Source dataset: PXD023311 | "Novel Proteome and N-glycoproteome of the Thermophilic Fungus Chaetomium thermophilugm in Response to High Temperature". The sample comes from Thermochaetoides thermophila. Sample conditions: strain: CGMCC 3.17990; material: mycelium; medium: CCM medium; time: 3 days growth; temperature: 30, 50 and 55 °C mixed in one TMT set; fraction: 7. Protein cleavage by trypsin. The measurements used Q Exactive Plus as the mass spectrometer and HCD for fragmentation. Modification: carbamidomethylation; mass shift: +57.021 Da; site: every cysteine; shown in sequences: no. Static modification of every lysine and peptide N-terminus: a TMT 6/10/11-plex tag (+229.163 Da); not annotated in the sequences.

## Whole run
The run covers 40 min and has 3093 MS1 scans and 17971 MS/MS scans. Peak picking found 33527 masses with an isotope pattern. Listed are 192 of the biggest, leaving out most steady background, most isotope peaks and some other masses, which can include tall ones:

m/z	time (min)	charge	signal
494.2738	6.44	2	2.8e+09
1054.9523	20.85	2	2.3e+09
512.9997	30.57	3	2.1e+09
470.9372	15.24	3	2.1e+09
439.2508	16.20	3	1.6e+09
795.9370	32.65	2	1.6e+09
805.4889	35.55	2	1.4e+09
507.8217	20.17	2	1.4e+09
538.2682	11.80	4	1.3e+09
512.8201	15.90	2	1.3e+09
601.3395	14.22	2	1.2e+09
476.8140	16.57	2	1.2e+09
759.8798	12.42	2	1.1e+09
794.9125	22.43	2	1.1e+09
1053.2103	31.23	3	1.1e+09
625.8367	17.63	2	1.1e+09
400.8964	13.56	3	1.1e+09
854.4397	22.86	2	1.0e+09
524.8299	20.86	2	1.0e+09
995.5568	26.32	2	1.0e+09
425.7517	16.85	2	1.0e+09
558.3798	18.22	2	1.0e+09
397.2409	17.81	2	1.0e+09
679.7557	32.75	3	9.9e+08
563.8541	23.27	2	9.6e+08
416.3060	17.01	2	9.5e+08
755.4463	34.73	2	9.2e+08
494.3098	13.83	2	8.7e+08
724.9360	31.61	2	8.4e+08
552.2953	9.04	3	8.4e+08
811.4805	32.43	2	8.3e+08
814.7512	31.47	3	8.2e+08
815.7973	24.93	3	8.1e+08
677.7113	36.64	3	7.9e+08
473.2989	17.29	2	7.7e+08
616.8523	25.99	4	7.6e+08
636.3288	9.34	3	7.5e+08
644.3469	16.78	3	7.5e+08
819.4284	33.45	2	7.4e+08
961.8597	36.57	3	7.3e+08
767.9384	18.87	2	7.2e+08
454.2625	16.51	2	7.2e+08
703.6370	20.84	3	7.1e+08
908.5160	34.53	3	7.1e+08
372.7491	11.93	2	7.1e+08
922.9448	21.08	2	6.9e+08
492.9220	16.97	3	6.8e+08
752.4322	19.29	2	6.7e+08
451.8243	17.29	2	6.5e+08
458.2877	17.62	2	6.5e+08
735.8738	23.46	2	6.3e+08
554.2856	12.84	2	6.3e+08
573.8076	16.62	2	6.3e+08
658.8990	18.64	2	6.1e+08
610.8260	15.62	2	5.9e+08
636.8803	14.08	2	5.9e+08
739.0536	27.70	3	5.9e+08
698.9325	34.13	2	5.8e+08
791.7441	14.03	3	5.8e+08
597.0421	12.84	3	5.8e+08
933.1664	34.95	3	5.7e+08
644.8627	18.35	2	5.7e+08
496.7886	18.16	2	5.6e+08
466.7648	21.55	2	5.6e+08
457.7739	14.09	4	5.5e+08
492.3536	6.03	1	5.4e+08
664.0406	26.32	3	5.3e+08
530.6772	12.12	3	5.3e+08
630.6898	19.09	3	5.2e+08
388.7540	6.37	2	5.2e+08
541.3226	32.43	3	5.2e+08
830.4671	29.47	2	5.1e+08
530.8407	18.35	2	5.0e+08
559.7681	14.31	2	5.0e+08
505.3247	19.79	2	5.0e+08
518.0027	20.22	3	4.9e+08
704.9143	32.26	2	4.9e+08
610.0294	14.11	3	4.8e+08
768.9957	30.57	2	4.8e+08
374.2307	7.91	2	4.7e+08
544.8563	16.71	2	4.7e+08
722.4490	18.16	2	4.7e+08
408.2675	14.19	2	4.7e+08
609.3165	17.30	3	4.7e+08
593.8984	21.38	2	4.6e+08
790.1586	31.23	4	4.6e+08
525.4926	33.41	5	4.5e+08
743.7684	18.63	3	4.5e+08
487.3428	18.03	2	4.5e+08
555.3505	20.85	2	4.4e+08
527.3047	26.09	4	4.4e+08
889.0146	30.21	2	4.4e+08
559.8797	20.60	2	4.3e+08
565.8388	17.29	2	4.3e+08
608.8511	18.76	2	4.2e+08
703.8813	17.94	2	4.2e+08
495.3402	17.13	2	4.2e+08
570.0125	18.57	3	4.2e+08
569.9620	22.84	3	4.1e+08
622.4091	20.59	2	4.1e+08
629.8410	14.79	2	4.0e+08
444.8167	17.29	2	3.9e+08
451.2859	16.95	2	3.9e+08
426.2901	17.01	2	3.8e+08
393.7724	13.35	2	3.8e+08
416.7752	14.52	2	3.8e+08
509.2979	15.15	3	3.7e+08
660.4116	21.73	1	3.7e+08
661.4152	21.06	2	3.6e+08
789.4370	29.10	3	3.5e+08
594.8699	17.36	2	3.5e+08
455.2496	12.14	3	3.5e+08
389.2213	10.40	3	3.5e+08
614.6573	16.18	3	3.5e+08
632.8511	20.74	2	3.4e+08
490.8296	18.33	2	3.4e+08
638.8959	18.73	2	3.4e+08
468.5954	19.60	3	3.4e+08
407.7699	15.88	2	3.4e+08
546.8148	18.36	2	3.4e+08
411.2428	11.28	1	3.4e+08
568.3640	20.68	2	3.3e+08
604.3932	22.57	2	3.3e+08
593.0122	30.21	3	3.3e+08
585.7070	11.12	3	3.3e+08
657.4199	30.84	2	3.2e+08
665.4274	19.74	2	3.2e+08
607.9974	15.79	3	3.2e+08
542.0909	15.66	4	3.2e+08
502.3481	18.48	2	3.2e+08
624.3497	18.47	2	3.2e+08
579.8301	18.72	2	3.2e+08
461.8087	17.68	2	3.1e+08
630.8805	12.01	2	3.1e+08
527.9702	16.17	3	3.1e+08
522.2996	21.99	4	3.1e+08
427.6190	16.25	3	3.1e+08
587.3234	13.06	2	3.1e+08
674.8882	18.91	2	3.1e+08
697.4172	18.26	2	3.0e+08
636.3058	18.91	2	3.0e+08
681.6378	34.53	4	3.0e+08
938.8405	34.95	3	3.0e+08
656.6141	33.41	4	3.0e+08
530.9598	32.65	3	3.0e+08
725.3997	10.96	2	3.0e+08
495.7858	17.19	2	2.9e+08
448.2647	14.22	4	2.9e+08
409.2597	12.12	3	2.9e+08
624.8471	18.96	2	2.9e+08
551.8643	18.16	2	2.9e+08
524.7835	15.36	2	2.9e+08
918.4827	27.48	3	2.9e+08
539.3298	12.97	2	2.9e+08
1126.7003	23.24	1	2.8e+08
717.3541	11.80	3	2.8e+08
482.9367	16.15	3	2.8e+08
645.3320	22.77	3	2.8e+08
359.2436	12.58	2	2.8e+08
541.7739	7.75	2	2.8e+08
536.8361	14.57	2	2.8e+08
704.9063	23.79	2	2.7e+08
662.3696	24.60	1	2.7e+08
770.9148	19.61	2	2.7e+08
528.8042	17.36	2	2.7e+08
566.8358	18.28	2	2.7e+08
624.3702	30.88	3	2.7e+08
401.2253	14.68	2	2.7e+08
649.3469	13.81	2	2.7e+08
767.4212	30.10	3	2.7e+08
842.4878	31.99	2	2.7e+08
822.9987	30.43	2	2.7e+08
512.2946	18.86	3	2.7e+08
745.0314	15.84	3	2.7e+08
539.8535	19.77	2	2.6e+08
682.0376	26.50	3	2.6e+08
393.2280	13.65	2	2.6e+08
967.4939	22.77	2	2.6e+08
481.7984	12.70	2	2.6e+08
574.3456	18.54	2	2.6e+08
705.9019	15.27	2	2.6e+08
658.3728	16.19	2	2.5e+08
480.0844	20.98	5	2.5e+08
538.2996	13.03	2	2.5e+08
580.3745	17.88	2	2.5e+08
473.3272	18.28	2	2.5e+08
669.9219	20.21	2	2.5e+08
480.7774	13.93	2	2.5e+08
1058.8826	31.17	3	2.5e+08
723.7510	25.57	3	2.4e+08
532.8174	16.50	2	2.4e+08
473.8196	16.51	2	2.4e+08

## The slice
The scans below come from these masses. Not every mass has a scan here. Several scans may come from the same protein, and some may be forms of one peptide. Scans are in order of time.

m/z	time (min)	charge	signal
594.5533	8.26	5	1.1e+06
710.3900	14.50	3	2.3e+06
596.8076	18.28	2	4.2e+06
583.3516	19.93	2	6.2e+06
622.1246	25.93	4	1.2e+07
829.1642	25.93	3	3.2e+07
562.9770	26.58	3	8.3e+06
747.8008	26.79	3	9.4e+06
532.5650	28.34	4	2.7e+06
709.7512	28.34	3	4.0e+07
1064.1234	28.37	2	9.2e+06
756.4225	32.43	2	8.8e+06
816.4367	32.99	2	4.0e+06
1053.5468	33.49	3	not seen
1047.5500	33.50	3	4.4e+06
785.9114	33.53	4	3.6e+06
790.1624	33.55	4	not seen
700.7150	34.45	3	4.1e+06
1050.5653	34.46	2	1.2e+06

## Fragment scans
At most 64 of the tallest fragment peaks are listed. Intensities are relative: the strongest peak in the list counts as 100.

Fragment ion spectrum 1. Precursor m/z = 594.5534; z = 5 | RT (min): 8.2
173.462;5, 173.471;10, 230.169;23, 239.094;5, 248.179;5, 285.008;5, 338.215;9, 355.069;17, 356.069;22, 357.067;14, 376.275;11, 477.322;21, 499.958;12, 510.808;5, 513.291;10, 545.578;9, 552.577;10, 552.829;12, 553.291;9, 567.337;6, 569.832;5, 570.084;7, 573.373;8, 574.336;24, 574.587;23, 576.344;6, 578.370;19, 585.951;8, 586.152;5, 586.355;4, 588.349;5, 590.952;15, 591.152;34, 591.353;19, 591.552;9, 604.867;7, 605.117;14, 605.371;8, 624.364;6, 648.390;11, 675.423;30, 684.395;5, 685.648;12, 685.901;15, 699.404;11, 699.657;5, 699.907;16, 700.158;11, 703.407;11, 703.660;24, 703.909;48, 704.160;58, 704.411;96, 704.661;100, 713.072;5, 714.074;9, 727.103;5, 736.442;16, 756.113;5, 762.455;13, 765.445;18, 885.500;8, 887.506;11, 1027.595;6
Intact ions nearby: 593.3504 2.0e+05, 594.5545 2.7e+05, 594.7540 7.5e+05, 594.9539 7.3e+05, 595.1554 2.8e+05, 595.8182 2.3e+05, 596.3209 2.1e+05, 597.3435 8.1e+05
Putative peptide: HADKDKDSKPPASPTTK
Posterior probability: 99%
Source protein: Maintenance of ploidy protein mob2 (CTHT_0052780, G0SDS1, Chaetomium thermophilum)
Peak identities: 376.28 = y1; 477.32 = y2; 578.37 = y3; 675.42 = y4; 338.22 = y4++; 762.46 = y5; 1027.60 = y8; 736.44 = y10++; 553.29 = b3; 513.29 = b5++; 499.96 = b7+++; 765.45 = b13+++; 590.95 = parent-H2O^5; 591.15 = parent-NH3^5; 230.17 = cleaved tag; 591.35 = parent-NH3^5 isotope; 591.55 = parent-NH3^5 2nd isotope

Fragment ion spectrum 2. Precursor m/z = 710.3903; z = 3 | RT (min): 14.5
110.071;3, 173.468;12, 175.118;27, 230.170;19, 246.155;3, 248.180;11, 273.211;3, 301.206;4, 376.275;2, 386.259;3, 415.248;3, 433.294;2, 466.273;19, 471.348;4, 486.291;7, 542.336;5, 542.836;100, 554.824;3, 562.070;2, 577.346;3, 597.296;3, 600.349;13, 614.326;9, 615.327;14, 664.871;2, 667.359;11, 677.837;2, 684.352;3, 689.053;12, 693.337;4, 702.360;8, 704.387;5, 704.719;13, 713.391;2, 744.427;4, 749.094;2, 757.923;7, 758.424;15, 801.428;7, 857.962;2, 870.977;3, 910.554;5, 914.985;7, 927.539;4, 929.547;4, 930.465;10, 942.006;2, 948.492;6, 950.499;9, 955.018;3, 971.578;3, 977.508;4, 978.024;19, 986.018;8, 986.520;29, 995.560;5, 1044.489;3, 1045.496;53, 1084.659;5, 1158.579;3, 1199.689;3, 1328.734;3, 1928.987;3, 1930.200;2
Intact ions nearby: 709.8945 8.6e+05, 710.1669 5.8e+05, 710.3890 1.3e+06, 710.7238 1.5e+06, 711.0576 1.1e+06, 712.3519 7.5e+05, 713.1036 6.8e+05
Putative peptide: ANAESVEN[Deamidated]IKPQVDR
Posterior probability: 99%
Source protein: Adenosylhomocysteinase (CTHT_0031560, G0S4M7, Chaetomium thermophilum)
Peak identities: 175.12 = y1; 614.33 = y5; 971.58 = y6; 1084.66 = y7; 542.84 = y7++; 1199.69 = y8; 600.35 = y8++; 1328.73 = y9; 664.87 = y9++; 757.92 = y11++; 857.96 = y13++; 914.99 = y14++; 301.21 = b1; 415.25 = b2; 486.29 = b3; 615.33 = b4; 702.36 = b5; 801.43 = b6; 930.47 = b7; 1045.50 = b8; 1158.58 = b9; 758.42 = b10++; 870.98 = b12++; 978.02 = b14++; 597.30 = y5-NH3; 684.35 = b5-H2O; 273.21 = a1; 704.39 = parent-H2O+++; 704.72 = parent-NH3+++; 471.35 = int(IK); 230.17 = cleaved tag

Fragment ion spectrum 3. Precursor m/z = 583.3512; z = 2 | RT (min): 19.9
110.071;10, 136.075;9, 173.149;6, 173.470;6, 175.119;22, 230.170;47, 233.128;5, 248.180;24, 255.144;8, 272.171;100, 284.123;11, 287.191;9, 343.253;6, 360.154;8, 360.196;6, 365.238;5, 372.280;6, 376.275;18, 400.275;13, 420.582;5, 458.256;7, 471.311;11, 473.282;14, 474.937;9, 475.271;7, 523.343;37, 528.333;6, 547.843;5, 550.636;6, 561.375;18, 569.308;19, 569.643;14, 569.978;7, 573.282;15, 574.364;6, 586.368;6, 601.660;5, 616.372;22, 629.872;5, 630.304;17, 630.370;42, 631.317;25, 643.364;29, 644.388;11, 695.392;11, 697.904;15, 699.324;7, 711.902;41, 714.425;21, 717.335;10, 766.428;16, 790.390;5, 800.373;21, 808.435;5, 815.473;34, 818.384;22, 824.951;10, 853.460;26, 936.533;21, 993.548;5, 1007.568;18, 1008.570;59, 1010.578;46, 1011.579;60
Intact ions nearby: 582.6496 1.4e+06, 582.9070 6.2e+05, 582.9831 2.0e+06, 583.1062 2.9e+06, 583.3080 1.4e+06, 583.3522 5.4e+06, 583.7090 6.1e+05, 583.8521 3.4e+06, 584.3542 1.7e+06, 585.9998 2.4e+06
Putative peptide: GLAGDFK
Posterior probability: 90%
Source protein: Putative phosphatidylinositol 4,5-bisphosphate protein (CTHT_0048290, G0SAZ0, Chaetomium thermophilum)
Peak identities: 376.28 = y1; 523.34 = y2; 695.39 = y4; 766.43 = y5; 287.19 = b1; 400.28 = b2; 471.31 = b3; 528.33 = b4; 643.36 = b5; 372.28 = a2; 230.17 = cleaved tag

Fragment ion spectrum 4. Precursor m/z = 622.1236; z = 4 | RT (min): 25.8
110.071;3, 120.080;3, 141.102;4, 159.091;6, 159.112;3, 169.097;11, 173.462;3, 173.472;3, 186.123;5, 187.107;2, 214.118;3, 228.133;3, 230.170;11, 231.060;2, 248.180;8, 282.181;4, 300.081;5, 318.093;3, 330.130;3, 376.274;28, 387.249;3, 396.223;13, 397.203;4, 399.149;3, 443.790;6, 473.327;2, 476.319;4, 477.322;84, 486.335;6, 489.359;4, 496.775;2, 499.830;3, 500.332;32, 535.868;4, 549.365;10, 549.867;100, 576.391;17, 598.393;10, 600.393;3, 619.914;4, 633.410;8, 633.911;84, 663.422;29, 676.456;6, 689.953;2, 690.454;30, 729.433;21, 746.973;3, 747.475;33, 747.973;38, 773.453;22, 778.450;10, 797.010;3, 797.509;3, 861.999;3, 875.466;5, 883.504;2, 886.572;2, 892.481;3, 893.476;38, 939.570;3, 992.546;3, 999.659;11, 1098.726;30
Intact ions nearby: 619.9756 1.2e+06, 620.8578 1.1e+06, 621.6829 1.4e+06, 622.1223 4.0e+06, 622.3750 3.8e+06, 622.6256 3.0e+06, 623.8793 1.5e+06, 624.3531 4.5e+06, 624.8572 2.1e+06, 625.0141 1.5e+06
Putative peptide: KGELLVPAINVN[Deamidated]DSVTK
Posterior probability: 99%
Source protein: Adenosylhomocysteinase (CTHT_0031560, G0S4M7, Chaetomium thermophilum)
Peak identities: 376.27 = y1; 477.32 = y2; 576.39 = y3; 663.42 = y4; 778.45 = y5; 893.48 = y6; 992.55 = y7; 496.78 = y7++; 387.25 = b3++; 886.57 = b4; 443.79 = b4++; 999.66 = b5; 500.33 = b5++; 1098.73 = b6; 549.87 = b6++; 598.39 = b7++; 633.91 = b8++; 690.45 = b9++; 747.48 = b10++; 797.01 = b11++; 875.47 = y6-H2O; 141.10 = int(PA-CO); 159.11 = int(SV-CO); 169.10 = int(PA); 186.12 = int(NV-CO); 187.11 = int(SV); 214.12 = int(NV); 228.13 = int(IN); 231.06 = int(N[Deamidated]D); 282.18 = int(PAI); 300.08 = int(N[Deamidated]DS-H2O); 318.09 = int(N[Deamidated]DS); 330.13 = int(VN[Deamidated]D); 396.22 = int(PAIN); 230.17 = cleaved tag; 747.97 = b10++ isotope; 797.51 = b11++ isotope

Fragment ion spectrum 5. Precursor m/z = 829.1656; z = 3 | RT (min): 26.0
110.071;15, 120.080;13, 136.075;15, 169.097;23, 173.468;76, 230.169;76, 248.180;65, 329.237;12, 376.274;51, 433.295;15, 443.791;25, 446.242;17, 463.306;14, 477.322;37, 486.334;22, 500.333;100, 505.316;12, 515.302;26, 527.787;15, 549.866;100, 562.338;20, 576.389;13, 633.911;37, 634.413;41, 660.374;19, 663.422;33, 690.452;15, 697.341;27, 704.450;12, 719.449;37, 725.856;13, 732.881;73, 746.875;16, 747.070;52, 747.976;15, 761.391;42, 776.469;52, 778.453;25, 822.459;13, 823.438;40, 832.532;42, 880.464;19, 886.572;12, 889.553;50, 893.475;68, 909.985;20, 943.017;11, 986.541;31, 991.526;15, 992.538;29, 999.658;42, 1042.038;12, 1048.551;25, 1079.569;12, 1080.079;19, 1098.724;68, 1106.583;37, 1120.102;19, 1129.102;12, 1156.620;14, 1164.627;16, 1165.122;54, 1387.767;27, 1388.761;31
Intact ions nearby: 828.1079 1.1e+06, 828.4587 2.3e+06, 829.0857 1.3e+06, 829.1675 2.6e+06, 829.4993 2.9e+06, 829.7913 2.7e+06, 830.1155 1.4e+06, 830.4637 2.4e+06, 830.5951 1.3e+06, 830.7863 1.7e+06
The same neutral mass as scan 4, at another charge and at about the same time. Recurring here: scan 4's b9++, y1, y2, y3, y4, y5, y6 and y7.
Putative peptide: KGELLVPAINVN[Deamidated]DSVTK
Posterior probability: 98%
Source protein: Adenosylhomocysteinase (CTHT_0031560, G0S4M7, Chaetomium thermophilum)
Peak identities: 376.27 = y1; 477.32 = y2; 576.39 = y3; 663.42 = y4; 778.45 = y5; 893.48 = y6; 992.54 = y7; 1106.58 = y8; 1387.77 = y11; 886.57 = b4; 443.79 = b4++; 999.66 = b5; 500.33 = b5++; 1098.72 = b6; 549.87 = b6++; 633.91 = b8++; 690.45 = b9++; 230.17 = cleaved tag; 634.41 = b8++ isotope; 1388.76 = y11 isotope

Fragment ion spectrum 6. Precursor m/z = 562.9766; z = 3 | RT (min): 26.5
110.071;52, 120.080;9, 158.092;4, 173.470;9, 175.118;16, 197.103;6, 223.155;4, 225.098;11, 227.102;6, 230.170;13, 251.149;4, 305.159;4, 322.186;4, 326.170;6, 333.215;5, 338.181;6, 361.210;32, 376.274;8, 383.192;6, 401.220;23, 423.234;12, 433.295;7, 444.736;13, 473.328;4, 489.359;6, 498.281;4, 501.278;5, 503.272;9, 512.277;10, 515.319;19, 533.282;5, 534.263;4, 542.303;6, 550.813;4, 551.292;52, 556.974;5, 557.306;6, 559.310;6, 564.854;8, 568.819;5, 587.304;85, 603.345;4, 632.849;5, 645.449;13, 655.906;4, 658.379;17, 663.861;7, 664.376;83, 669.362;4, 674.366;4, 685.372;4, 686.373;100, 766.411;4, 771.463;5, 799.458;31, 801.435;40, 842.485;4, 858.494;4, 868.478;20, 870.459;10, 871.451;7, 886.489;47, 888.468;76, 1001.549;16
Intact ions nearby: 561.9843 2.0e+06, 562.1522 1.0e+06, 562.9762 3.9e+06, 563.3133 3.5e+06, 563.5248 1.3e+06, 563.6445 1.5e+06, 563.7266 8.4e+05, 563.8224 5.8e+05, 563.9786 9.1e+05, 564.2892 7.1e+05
Putative peptide: MPEVISHLQTFR
Posterior probability: 99%
Source protein: Arp2/3 complex 34 kDa subunit (CTHT_0003440, G0RZM0, Chaetomium thermophilum)
Peak identities: 175.12 = y1; 322.19 = y2; 423.23 = y3; 551.29 = y4; 664.38 = y5; 801.44 = y6; 401.22 = y6++; 888.47 = y7; 444.74 = y7++; 1001.55 = y8; 501.28 = y8++; 550.81 = y9++; 663.86 = y11++; 361.21 = b1; 587.30 = b3; 686.37 = b4; 799.46 = b5; 886.49 = b6; 512.28 = b7++; 568.82 = b8++; 632.85 = b9++; 158.09 = y1-NH3; 305.16 = y2-NH3; 533.28 = y4-H2O; 534.26 = y4-NH3; 870.46 = y7-H2O; 542.30 = y9-NH3++; 868.48 = b6-H2O; 503.27 = b7-H2O++; 674.37 = b10-H2O++; 333.22 = a1; 559.31 = a3; 658.38 = a4; 771.46 = a5; 858.49 = a6; 556.97 = parent-H2O+++; 557.31 = parent-NH3+++; 197.10 = int(SH-CO); 223.16 = int(HL-CO); 225.10 = int(SH); 227.10 = int(PE); 251.15 = int(HL); 326.17 = int(PEV); 338.18 = int(ISH); 110.07 = H immonium; 120.08 = F immonium; 230.17 = cleaved tag

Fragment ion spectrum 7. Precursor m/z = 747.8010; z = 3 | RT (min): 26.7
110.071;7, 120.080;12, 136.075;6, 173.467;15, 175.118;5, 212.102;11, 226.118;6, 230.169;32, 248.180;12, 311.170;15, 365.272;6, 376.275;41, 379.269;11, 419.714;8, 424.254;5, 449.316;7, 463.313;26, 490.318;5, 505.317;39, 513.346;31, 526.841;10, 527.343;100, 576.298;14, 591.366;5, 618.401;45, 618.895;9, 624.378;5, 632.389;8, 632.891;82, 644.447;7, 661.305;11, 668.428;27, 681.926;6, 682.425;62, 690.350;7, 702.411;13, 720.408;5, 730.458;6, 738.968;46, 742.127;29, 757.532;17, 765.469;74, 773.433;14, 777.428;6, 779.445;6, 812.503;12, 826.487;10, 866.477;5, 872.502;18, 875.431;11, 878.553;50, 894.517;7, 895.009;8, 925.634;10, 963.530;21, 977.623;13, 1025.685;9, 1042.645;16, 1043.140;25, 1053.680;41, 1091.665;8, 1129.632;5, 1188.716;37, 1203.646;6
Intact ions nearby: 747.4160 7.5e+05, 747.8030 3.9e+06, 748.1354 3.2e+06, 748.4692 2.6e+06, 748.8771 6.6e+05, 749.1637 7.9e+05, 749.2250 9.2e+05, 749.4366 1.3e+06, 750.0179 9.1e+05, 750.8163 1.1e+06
Putative peptide: GKLPAQPNVLFLEK
Posterior probability: 99%
Source protein: L-ornithine N(5)-monooxygenase [NAD(P)H] (CTHT_0021170, G0S8B7, Chaetomium thermophilum)
Peak identities: 376.28 = y1; 505.32 = y2; 618.40 = y3; 765.47 = y4; 878.55 = y5; 977.62 = y6; 1091.67 = y7; 1188.72 = y8; 644.45 = b2; 757.53 = b3; 379.27 = b3++; 463.31 = b5++; 1053.68 = b6; 527.34 = b6++; 632.89 = b8++; 682.43 = b9++; 738.97 = b10++; 812.50 = b11++; 624.38 = b8-NH3++; 730.46 = b10-NH3++; 1025.69 = a6; 742.13 = parent-NH3+++; 212.10 = int(PN); 226.12 = int(QP); 311.17 = int(PNV); 424.25 = int(PNVL); 120.08 = F immonium; 230.17 = cleaved tag
Likely interfering peptide: NTALSGVISGFPSSTTNK (3+), giving 490.32 = y2; 591.37 = y3; 773.43 = b6; 779.45 = y5; 866.48 = y6; 872.50 = b7; 963.53 = y7; 1129.63 = b10

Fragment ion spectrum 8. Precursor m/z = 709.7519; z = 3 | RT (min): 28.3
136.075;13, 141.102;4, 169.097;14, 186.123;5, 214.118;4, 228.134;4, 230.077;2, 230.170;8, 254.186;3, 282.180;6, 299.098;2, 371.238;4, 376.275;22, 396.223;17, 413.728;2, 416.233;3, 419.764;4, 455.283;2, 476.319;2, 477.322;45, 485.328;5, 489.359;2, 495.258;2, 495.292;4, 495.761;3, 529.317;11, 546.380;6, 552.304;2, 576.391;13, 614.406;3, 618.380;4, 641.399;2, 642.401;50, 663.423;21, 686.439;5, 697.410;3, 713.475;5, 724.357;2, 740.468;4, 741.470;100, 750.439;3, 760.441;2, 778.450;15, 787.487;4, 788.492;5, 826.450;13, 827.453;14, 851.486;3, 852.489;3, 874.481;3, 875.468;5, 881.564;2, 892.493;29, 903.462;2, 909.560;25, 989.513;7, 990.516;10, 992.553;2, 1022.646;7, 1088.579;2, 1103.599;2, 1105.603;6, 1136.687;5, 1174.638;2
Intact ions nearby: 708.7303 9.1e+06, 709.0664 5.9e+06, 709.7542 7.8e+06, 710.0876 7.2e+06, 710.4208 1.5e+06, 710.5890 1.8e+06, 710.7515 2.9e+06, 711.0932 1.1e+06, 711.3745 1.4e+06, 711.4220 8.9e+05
Compared with scan 4, the neutral mass is about 358.23 Da lighter. The peaks in common include scan 4's y1, y2, y3, y4 and y5.
Putative peptide: GELLVPAINVNDSVTK
Posterior probability: 99%
Source protein: Adenosylhomocysteinase (CTHT_0031560, G0S4M7, Chaetomium thermophilum)
Peak identities: 376.28 = y1; 477.32 = y2; 576.39 = y3; 663.42 = y4; 778.45 = y5; 892.49 = y6; 1105.60 = y8; 416.23 = b2; 529.32 = b3; 642.40 = b4; 741.47 = b5; 909.56 = b7; 1022.65 = b8; 1136.69 = b9; 760.44 = y5-H2O; 874.48 = y6-H2O; 875.47 = y6-NH3; 1088.58 = y8-NH3; 614.41 = a4; 713.48 = a5; 881.56 = a7; 141.10 = int(PA-CO); 169.10 = int(PA); 186.12 = int(NV-CO); 214.12 = int(NV); 228.13 = int(IN); 230.08 = int(ND); 282.18 = int(PAI); 396.22 = int(PAIN); 455.28 = int(ELLV); 495.29 = int(PAINV); 230.17 = cleaved tag
Likely interfering peptide: IAAPDEYLAVTGM[Oxidation]GIK (3+), giving 485.33 = b3; 489.36 = y2; 546.38 = y3; 697.41 = b5; 750.44 = y5; 826.45 = b6; 851.49 = y6; 989.51 = b7

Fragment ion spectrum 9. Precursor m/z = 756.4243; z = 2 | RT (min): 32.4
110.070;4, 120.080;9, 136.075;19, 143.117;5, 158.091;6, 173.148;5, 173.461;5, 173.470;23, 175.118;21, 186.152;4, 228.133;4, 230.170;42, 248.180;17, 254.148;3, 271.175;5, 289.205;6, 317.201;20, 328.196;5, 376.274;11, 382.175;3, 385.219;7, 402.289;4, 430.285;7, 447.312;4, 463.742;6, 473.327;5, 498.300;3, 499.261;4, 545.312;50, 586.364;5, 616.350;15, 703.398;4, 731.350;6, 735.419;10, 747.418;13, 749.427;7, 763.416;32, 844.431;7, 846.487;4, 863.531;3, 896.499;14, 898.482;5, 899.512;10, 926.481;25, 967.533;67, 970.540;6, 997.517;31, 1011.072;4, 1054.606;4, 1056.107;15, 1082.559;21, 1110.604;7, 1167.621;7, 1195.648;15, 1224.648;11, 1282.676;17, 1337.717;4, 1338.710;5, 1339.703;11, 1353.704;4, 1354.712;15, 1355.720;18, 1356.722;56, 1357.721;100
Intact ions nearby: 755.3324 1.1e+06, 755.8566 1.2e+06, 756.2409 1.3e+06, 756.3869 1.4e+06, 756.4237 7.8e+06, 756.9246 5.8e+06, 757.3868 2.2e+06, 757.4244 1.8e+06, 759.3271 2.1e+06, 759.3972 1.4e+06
Putative peptide: SLDAFYALGGLR
Posterior probability: 99%
Source protein: Calcium-transporting ATPase (CTHT_0049840, G0SBD2, Chaetomium thermophilum)
Peak identities: 175.12 = y1; 586.36 = y6; 749.43 = y7; 896.50 = y8; 967.53 = y9; 1082.56 = y10; 1195.65 = y11; 317.20 = b1; 430.29 = b2; 545.31 = b3; 616.35 = b4; 763.42 = b5; 926.48 = b6; 997.52 = b7; 1110.60 = b8; 1167.62 = b9; 1224.65 = b10; 1337.72 = b11; 158.09 = y1-NH3; 271.18 = y2-NH3; 328.20 = y3-NH3; 385.22 = y4-NH3; 498.30 = y5-NH3; 289.21 = a1; 402.29 = a2; 735.42 = a5; 898.48 = a6; 747.42 = parent-H2O++; 228.13 = int(LGG); 382.18 = int(AFY); 120.08 = F immonium; 136.08 = Y immonium; 230.17 = cleaved tag; 1338.71 = b11 isotope

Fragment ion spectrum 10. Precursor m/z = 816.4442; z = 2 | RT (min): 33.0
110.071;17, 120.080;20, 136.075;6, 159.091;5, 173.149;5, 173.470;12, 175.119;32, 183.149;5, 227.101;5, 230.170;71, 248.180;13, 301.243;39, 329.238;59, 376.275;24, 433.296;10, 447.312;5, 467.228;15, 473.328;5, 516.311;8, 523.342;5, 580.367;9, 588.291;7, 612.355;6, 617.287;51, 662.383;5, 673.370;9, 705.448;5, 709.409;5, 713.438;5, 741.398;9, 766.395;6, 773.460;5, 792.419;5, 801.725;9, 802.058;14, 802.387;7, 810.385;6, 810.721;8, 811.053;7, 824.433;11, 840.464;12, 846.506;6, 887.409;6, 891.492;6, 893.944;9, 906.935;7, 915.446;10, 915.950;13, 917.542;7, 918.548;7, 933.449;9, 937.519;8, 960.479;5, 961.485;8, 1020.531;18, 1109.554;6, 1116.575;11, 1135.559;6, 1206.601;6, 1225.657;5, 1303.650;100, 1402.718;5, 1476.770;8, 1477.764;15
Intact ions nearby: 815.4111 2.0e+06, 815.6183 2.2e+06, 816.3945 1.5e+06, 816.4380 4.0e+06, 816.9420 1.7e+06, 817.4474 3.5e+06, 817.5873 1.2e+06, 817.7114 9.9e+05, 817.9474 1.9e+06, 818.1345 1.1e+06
Putative peptide: VPADEVFEVLER
Posterior probability: 99%
Source protein: Calcium-transporting ATPase (CTHT_0049840, G0SBD2, Chaetomium thermophilum)
Peak identities: 175.12 = y1; 516.31 = y4; 792.42 = y6; 891.49 = y7; 1020.53 = y8; 1135.56 = y9; 1206.60 = y10; 1303.65 = y11; 329.24 = b1; 612.36 = b4; 741.40 = b5; 840.46 = b6; 1116.58 = b8; 301.24 = a1; 120.08 = F immonium; 230.17 = cleaved tag

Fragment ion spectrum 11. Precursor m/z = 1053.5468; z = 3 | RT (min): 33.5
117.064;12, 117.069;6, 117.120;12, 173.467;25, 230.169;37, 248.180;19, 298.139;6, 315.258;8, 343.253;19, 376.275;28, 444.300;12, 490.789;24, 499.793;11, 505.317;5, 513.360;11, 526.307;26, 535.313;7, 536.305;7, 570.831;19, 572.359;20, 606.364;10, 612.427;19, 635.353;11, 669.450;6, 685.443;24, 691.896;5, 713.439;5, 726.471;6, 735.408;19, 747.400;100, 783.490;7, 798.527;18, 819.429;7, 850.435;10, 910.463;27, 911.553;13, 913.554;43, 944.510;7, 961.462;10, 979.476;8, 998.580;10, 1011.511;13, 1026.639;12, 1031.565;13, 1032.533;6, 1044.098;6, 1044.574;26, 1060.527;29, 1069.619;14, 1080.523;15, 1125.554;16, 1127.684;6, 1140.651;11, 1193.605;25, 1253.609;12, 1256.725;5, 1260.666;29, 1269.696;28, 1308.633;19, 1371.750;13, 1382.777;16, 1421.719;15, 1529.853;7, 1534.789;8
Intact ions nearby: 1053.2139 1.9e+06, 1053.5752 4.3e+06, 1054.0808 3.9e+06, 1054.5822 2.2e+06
Putative peptide: IAVVGGGQSAAEIFM[Oxidation]NLQNTYPNCK picked at isotope +2
Posterior probability: 98%
Source protein: L-ornithine N(5)-monooxygenase [NAD(P)H] (CTHT_0021170, G0S8B7, Chaetomium thermophilum)
Peak identities: 376.28 = y1; 536.31 = y2; 747.40 = y4; 910.46 = y5; 1011.51 = y6; 1125.55 = y7; 1253.61 = y8; 343.25 = b1; 513.36 = b3; 612.43 = b4; 669.45 = b5; 726.47 = b6; 783.49 = b7; 911.55 = b8; 998.58 = b9; 1069.62 = b10; 1140.65 = b11; 1269.70 = b12; 1382.78 = b13; 1529.85 = b14; 315.26 = a1; 230.17 = cleaved tag

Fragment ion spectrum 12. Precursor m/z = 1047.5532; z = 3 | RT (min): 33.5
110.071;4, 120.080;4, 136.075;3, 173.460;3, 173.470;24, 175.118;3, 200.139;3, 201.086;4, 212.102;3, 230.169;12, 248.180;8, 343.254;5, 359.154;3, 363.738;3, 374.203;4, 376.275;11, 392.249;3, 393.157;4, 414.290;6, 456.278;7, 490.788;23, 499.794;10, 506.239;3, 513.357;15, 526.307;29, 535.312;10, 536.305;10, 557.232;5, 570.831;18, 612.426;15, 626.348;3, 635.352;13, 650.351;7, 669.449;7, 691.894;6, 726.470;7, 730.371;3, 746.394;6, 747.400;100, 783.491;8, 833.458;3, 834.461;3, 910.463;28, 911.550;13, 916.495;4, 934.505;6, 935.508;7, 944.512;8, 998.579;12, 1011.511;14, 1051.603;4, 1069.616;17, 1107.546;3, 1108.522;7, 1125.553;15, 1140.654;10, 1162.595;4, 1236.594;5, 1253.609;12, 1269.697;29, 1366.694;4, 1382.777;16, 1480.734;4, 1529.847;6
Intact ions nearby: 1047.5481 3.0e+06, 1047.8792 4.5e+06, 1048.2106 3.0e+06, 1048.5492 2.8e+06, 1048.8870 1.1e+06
Putative peptide: IAVVGGGQSAAEIFMNLQNTYPNCK
Posterior probability: 90%
Source protein: L-ornithine N(5)-monooxygenase [NAD(P)H] (CTHT_0021170, G0S8B7, Chaetomium thermophilum)
Peak identities: 376.28 = y1; 536.31 = y2; 650.35 = y3; 747.40 = y4; 374.20 = y4++; 910.46 = y5; 1011.51 = y6; 1125.55 = y7; 1253.61 = y8; 1366.69 = y9; 1480.73 = y10; 1236.59 = y20++; 343.25 = b1; 414.29 = b2; 513.36 = b3; 612.43 = b4; 669.45 = b5; 726.47 = b6; 783.49 = b7; 911.55 = b8; 998.58 = b9; 1069.62 = b10; 1140.65 = b11; 1269.70 = b12; 1382.78 = b13; 1529.85 = b14; 730.37 = y4-NH3; 1107.55 = y7-H2O; 1108.52 = y7-NH3; 1051.60 = b10-H2O; 201.09 = int(AE); 212.10 = int(PN); 359.15 = int(SAAE); 393.16 = int(FMN); 506.24 = int(IFMN); 120.08 = F immonium; 136.08 = Y immonium; 230.17 = cleaved tag

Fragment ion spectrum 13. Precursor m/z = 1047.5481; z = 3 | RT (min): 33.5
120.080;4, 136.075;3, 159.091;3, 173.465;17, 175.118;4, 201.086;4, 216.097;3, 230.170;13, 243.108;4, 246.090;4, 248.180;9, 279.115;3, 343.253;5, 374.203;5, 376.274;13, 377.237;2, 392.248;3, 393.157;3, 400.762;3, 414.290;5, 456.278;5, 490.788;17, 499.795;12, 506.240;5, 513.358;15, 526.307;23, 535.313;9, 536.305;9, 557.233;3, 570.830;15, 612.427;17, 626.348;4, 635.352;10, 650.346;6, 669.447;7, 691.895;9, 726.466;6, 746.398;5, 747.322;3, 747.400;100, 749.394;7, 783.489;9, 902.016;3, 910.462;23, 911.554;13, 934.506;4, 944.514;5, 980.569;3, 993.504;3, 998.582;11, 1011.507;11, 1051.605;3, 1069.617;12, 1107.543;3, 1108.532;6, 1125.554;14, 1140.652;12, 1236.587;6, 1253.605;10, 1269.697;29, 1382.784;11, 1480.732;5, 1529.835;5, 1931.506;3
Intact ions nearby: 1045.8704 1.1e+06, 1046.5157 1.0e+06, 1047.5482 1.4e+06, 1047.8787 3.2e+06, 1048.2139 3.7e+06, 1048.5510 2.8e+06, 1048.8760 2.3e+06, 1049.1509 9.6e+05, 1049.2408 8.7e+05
Same precursor as scan 12 and at about the same time. The peaks in common include that scan's y4, y4++, y5, y6, y7, y8, y10 and y20++.
Putative peptide: IAVVGGGQSAAEIFMNLQNTYPNCK
Posterior probability: 99%
Source protein: L-ornithine N(5)-monooxygenase [NAD(P)H] (CTHT_0021170, G0S8B7, Chaetomium thermophilum)
Peak identities: 376.27 = y1; 536.31 = y2; 650.35 = y3; 747.40 = y4; 374.20 = y4++; 910.46 = y5; 1011.51 = y6; 1125.55 = y7; 1253.61 = y8; 1480.73 = y10; 1236.59 = y20++; 343.25 = b1; 414.29 = b2; 513.36 = b3; 612.43 = b4; 669.45 = b5; 726.47 = b6; 783.49 = b7; 911.55 = b8; 998.58 = b9; 1069.62 = b10; 1140.65 = b11; 1269.70 = b12; 1382.78 = b13; 1529.84 = b14; 993.50 = y6-H2O; 1107.54 = y7-H2O; 1108.53 = y7-NH3; 980.57 = b9-H2O; 1051.61 = b10-H2O; 201.09 = int(AE); 216.10 = int(QS); 243.11 = int(QN); 246.09 = int(MN); 279.12 = int(FM); 393.16 = int(FMN); 506.24 = int(IFMN); 120.08 = F immonium; 136.08 = Y immonium; 230.17 = cleaved tag

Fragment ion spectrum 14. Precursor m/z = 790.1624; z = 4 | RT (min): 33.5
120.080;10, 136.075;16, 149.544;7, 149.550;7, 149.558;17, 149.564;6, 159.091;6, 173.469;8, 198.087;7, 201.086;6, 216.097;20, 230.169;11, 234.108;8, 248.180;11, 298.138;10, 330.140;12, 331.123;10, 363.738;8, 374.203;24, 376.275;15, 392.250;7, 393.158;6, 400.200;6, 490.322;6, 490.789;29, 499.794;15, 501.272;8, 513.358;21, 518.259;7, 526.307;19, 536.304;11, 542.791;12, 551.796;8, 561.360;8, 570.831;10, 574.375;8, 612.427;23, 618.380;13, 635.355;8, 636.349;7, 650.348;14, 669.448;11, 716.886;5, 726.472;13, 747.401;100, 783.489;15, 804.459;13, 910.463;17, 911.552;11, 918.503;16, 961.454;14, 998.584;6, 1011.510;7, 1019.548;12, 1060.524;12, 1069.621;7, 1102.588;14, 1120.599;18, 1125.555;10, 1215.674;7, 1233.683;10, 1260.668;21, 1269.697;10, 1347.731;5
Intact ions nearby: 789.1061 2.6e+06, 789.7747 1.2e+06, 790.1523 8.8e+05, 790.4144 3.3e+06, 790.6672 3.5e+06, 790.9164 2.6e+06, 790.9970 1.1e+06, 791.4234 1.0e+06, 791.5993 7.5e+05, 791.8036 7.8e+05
Putative peptide: IAVVGGGQSAAEIFM[Oxidation]NLQNTYPNCK picked at isotope +1
Posterior probability: 95%
Source protein: L-ornithine N(5)-monooxygenase [NAD(P)H] (CTHT_0021170, G0S8B7, Chaetomium thermophilum)
Peak identities: 376.28 = y1; 536.30 = y2; 650.35 = y3; 747.40 = y4; 374.20 = y4++; 910.46 = y5; 1011.51 = y6; 1125.56 = y7; 513.36 = b3; 612.43 = b4; 669.45 = b5; 726.47 = b6; 783.49 = b7; 911.55 = b8; 998.58 = b9; 1069.62 = b10; 1269.70 = b12; 198.09 = int(QS-H2O); 201.09 = int(AE); 216.10 = int(QS); 330.14 = int(GGQS); 120.08 = F immonium; 136.08 = Y immonium; 230.17 = cleaved tag

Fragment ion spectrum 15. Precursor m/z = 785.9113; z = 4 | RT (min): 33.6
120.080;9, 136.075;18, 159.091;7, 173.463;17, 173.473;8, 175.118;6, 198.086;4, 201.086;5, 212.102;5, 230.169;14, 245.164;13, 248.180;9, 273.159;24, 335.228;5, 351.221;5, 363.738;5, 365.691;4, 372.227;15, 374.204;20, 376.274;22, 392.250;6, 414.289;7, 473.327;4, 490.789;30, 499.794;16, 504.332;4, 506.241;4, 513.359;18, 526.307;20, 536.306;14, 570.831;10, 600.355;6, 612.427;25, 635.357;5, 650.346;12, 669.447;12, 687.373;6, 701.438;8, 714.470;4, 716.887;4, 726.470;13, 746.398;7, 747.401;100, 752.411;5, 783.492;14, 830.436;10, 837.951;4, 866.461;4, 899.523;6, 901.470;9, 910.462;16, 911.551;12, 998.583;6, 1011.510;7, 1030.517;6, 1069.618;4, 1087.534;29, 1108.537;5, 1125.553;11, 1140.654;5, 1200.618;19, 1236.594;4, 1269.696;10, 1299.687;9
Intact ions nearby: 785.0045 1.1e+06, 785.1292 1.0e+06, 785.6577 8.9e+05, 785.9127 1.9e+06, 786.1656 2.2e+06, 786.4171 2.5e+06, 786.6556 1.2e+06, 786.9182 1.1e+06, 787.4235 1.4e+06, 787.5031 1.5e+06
The same neutral mass as scan 13, in a different charge state and at about the same time. Recurring here: scan 13's y2, y3, y4, y4++, y5, y6, y7 and y20++.
Putative peptide: IAVVGGGQSAAEIFMNLQNTYPNCK
Posterior probability: 99%
Source protein: L-ornithine N(5)-monooxygenase [NAD(P)H] (CTHT_0021170, G0S8B7, Chaetomium thermophilum)
Peak identities: 376.27 = y1; 536.31 = y2; 650.35 = y3; 747.40 = y4; 374.20 = y4++; 910.46 = y5; 1011.51 = y6; 1125.55 = y7; 1236.59 = y20++; 414.29 = b2; 513.36 = b3; 612.43 = b4; 669.45 = b5; 726.47 = b6; 783.49 = b7; 911.55 = b8; 998.58 = b9; 1069.62 = b10; 1140.65 = b11; 1269.70 = b12; 365.69 = y4-NH3++; 201.09 = int(AE); 212.10 = int(PN); 506.24 = int(IFMN); 120.08 = F immonium; 136.08 = Y immonium; 230.17 = cleaved tag

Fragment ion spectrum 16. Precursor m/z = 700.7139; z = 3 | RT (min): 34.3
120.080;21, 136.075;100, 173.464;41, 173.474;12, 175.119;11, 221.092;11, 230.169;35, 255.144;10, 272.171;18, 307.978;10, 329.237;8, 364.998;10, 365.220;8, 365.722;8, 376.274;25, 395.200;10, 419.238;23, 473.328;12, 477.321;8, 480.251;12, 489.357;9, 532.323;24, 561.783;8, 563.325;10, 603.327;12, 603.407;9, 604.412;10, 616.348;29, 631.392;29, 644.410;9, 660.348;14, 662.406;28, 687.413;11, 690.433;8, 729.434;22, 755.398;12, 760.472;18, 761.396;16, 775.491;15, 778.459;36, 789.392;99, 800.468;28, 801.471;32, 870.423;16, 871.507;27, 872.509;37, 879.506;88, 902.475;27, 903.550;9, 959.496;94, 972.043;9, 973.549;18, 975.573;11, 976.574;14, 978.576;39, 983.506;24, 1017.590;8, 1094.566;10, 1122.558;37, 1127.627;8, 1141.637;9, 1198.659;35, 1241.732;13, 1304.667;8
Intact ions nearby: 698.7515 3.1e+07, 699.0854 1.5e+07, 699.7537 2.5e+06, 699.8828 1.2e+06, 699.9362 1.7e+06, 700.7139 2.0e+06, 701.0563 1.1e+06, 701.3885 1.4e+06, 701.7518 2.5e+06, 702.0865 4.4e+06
Putative peptide: NTGTGEIGYVTFVLFPR
Posterior probability: 99%
Source protein: Arp2/3 complex 34 kDa subunit (CTHT_0003440, G0RZM0, Chaetomium thermophilum)
Peak identities: 175.12 = y1; 272.17 = y2; 419.24 = y3; 532.32 = y4; 631.39 = y5; 778.46 = y6; 879.51 = y7; 978.58 = y8; 1141.64 = y9; 1198.66 = y10; 603.33 = b4; 660.35 = b5; 789.39 = b6; 902.48 = b7; 959.50 = b8; 1122.56 = b9; 255.14 = y2-NH3; 1304.67 = b11-H2O; 761.40 = a6; 1094.57 = a9; 221.09 = int(GY); 120.08 = F immonium; 136.08 = Y immonium; 230.17 = cleaved tag

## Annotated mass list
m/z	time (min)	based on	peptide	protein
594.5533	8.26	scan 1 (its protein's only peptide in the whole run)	HADKDKDSKPPASPTTK	Maintenance of ploidy protein mob2 (G0SDS1) (rests on one peptide)
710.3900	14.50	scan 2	ANAESVEN[Deamidated]IKPQVDR	Adenosylhomocysteinase (G0S4M7)
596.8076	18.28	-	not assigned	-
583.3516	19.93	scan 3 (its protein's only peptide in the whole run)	GLAGDFK	Putative phosphatidylinositol 4,5-bisphosphate protein (G0SAZ0) (rests on one peptide)
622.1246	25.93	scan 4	KGELLVPAINVN[Deamidated]DSVTK	Adenosylhomocysteinase (G0S4M7)
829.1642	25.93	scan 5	KGELLVPAINVN[Deamidated]DSVTK	Adenosylhomocysteinase (G0S4M7)
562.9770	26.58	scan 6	MPEVISHLQTFR	Arp2/3 complex 34 kDa subunit (G0RZM0)
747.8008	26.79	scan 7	GKLPAQPNVLFLEK	L-ornithine N(5)-monooxygenase [NAD(P)H] (G0S8B7)
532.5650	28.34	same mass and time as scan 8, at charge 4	GELLVPAINVNDSVTK	Adenosylhomocysteinase (G0S4M7)
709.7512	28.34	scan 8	GELLVPAINVNDSVTK	Adenosylhomocysteinase (G0S4M7)
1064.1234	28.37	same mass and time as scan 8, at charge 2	GELLVPAINVNDSVTK	Adenosylhomocysteinase (G0S4M7)
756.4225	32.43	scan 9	SLDAFYALGGLR	Calcium-transporting ATPase (G0SBD2)
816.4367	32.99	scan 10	VPADEVFEVLER	Calcium-transporting ATPase (G0SBD2)
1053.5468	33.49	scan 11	IAVVGGGQSAAEIFM[Oxidation]NLQNTYPNCK picked at isotope +2	L-ornithine N(5)-monooxygenase [NAD(P)H] (G0S8B7)
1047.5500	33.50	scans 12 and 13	IAVVGGGQSAAEIFMNLQNTYPNCK	L-ornithine N(5)-monooxygenase [NAD(P)H] (G0S8B7)
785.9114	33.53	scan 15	IAVVGGGQSAAEIFMNLQNTYPNCK	L-ornithine N(5)-monooxygenase [NAD(P)H] (G0S8B7)
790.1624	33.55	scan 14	IAVVGGGQSAAEIFM[Oxidation]NLQNTYPNCK picked at isotope +1	L-ornithine N(5)-monooxygenase [NAD(P)H] (G0S8B7)
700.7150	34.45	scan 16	NTGTGEIGYVTFVLFPR	Arp2/3 complex 34 kDa subunit (G0RZM0)
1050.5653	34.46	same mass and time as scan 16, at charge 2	NTGTGEIGYVTFVLFPR	Arp2/3 complex 34 kDa subunit (G0RZM0)

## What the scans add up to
- Scans 2, 4, 5 and 8: 3 peptides of Adenosylhomocysteinase (CTHT_0031560, G0S4M7, Chaetomium thermophilum). These scans cover residues 173-189 and 316-330 of its 449 residues.
- Scans 6 and 16: 2 peptides of Arp2/3 complex 34 kDa subunit (CTHT_0003440, G0RZM0, Chaetomium thermophilum). These scans cover residues 232-248 and 255-266 of its 319 residues.
- Scans 7, 11, 12, 13, 14 and 15: 2 peptides of L-ornithine N(5)-monooxygenase [NAD(P)H] (CTHT_0021170, G0S8B7, Chaetomium thermophilum). These scans cover residues 82-95 and 258-282 of its 491 residues.
- Scans 9 and 10: 2 peptides of Calcium-transporting ATPase (CTHT_0049840, G0SBD2, Chaetomium thermophilum). These scans cover residues 76-87 and 320-331 of its 1222 residues.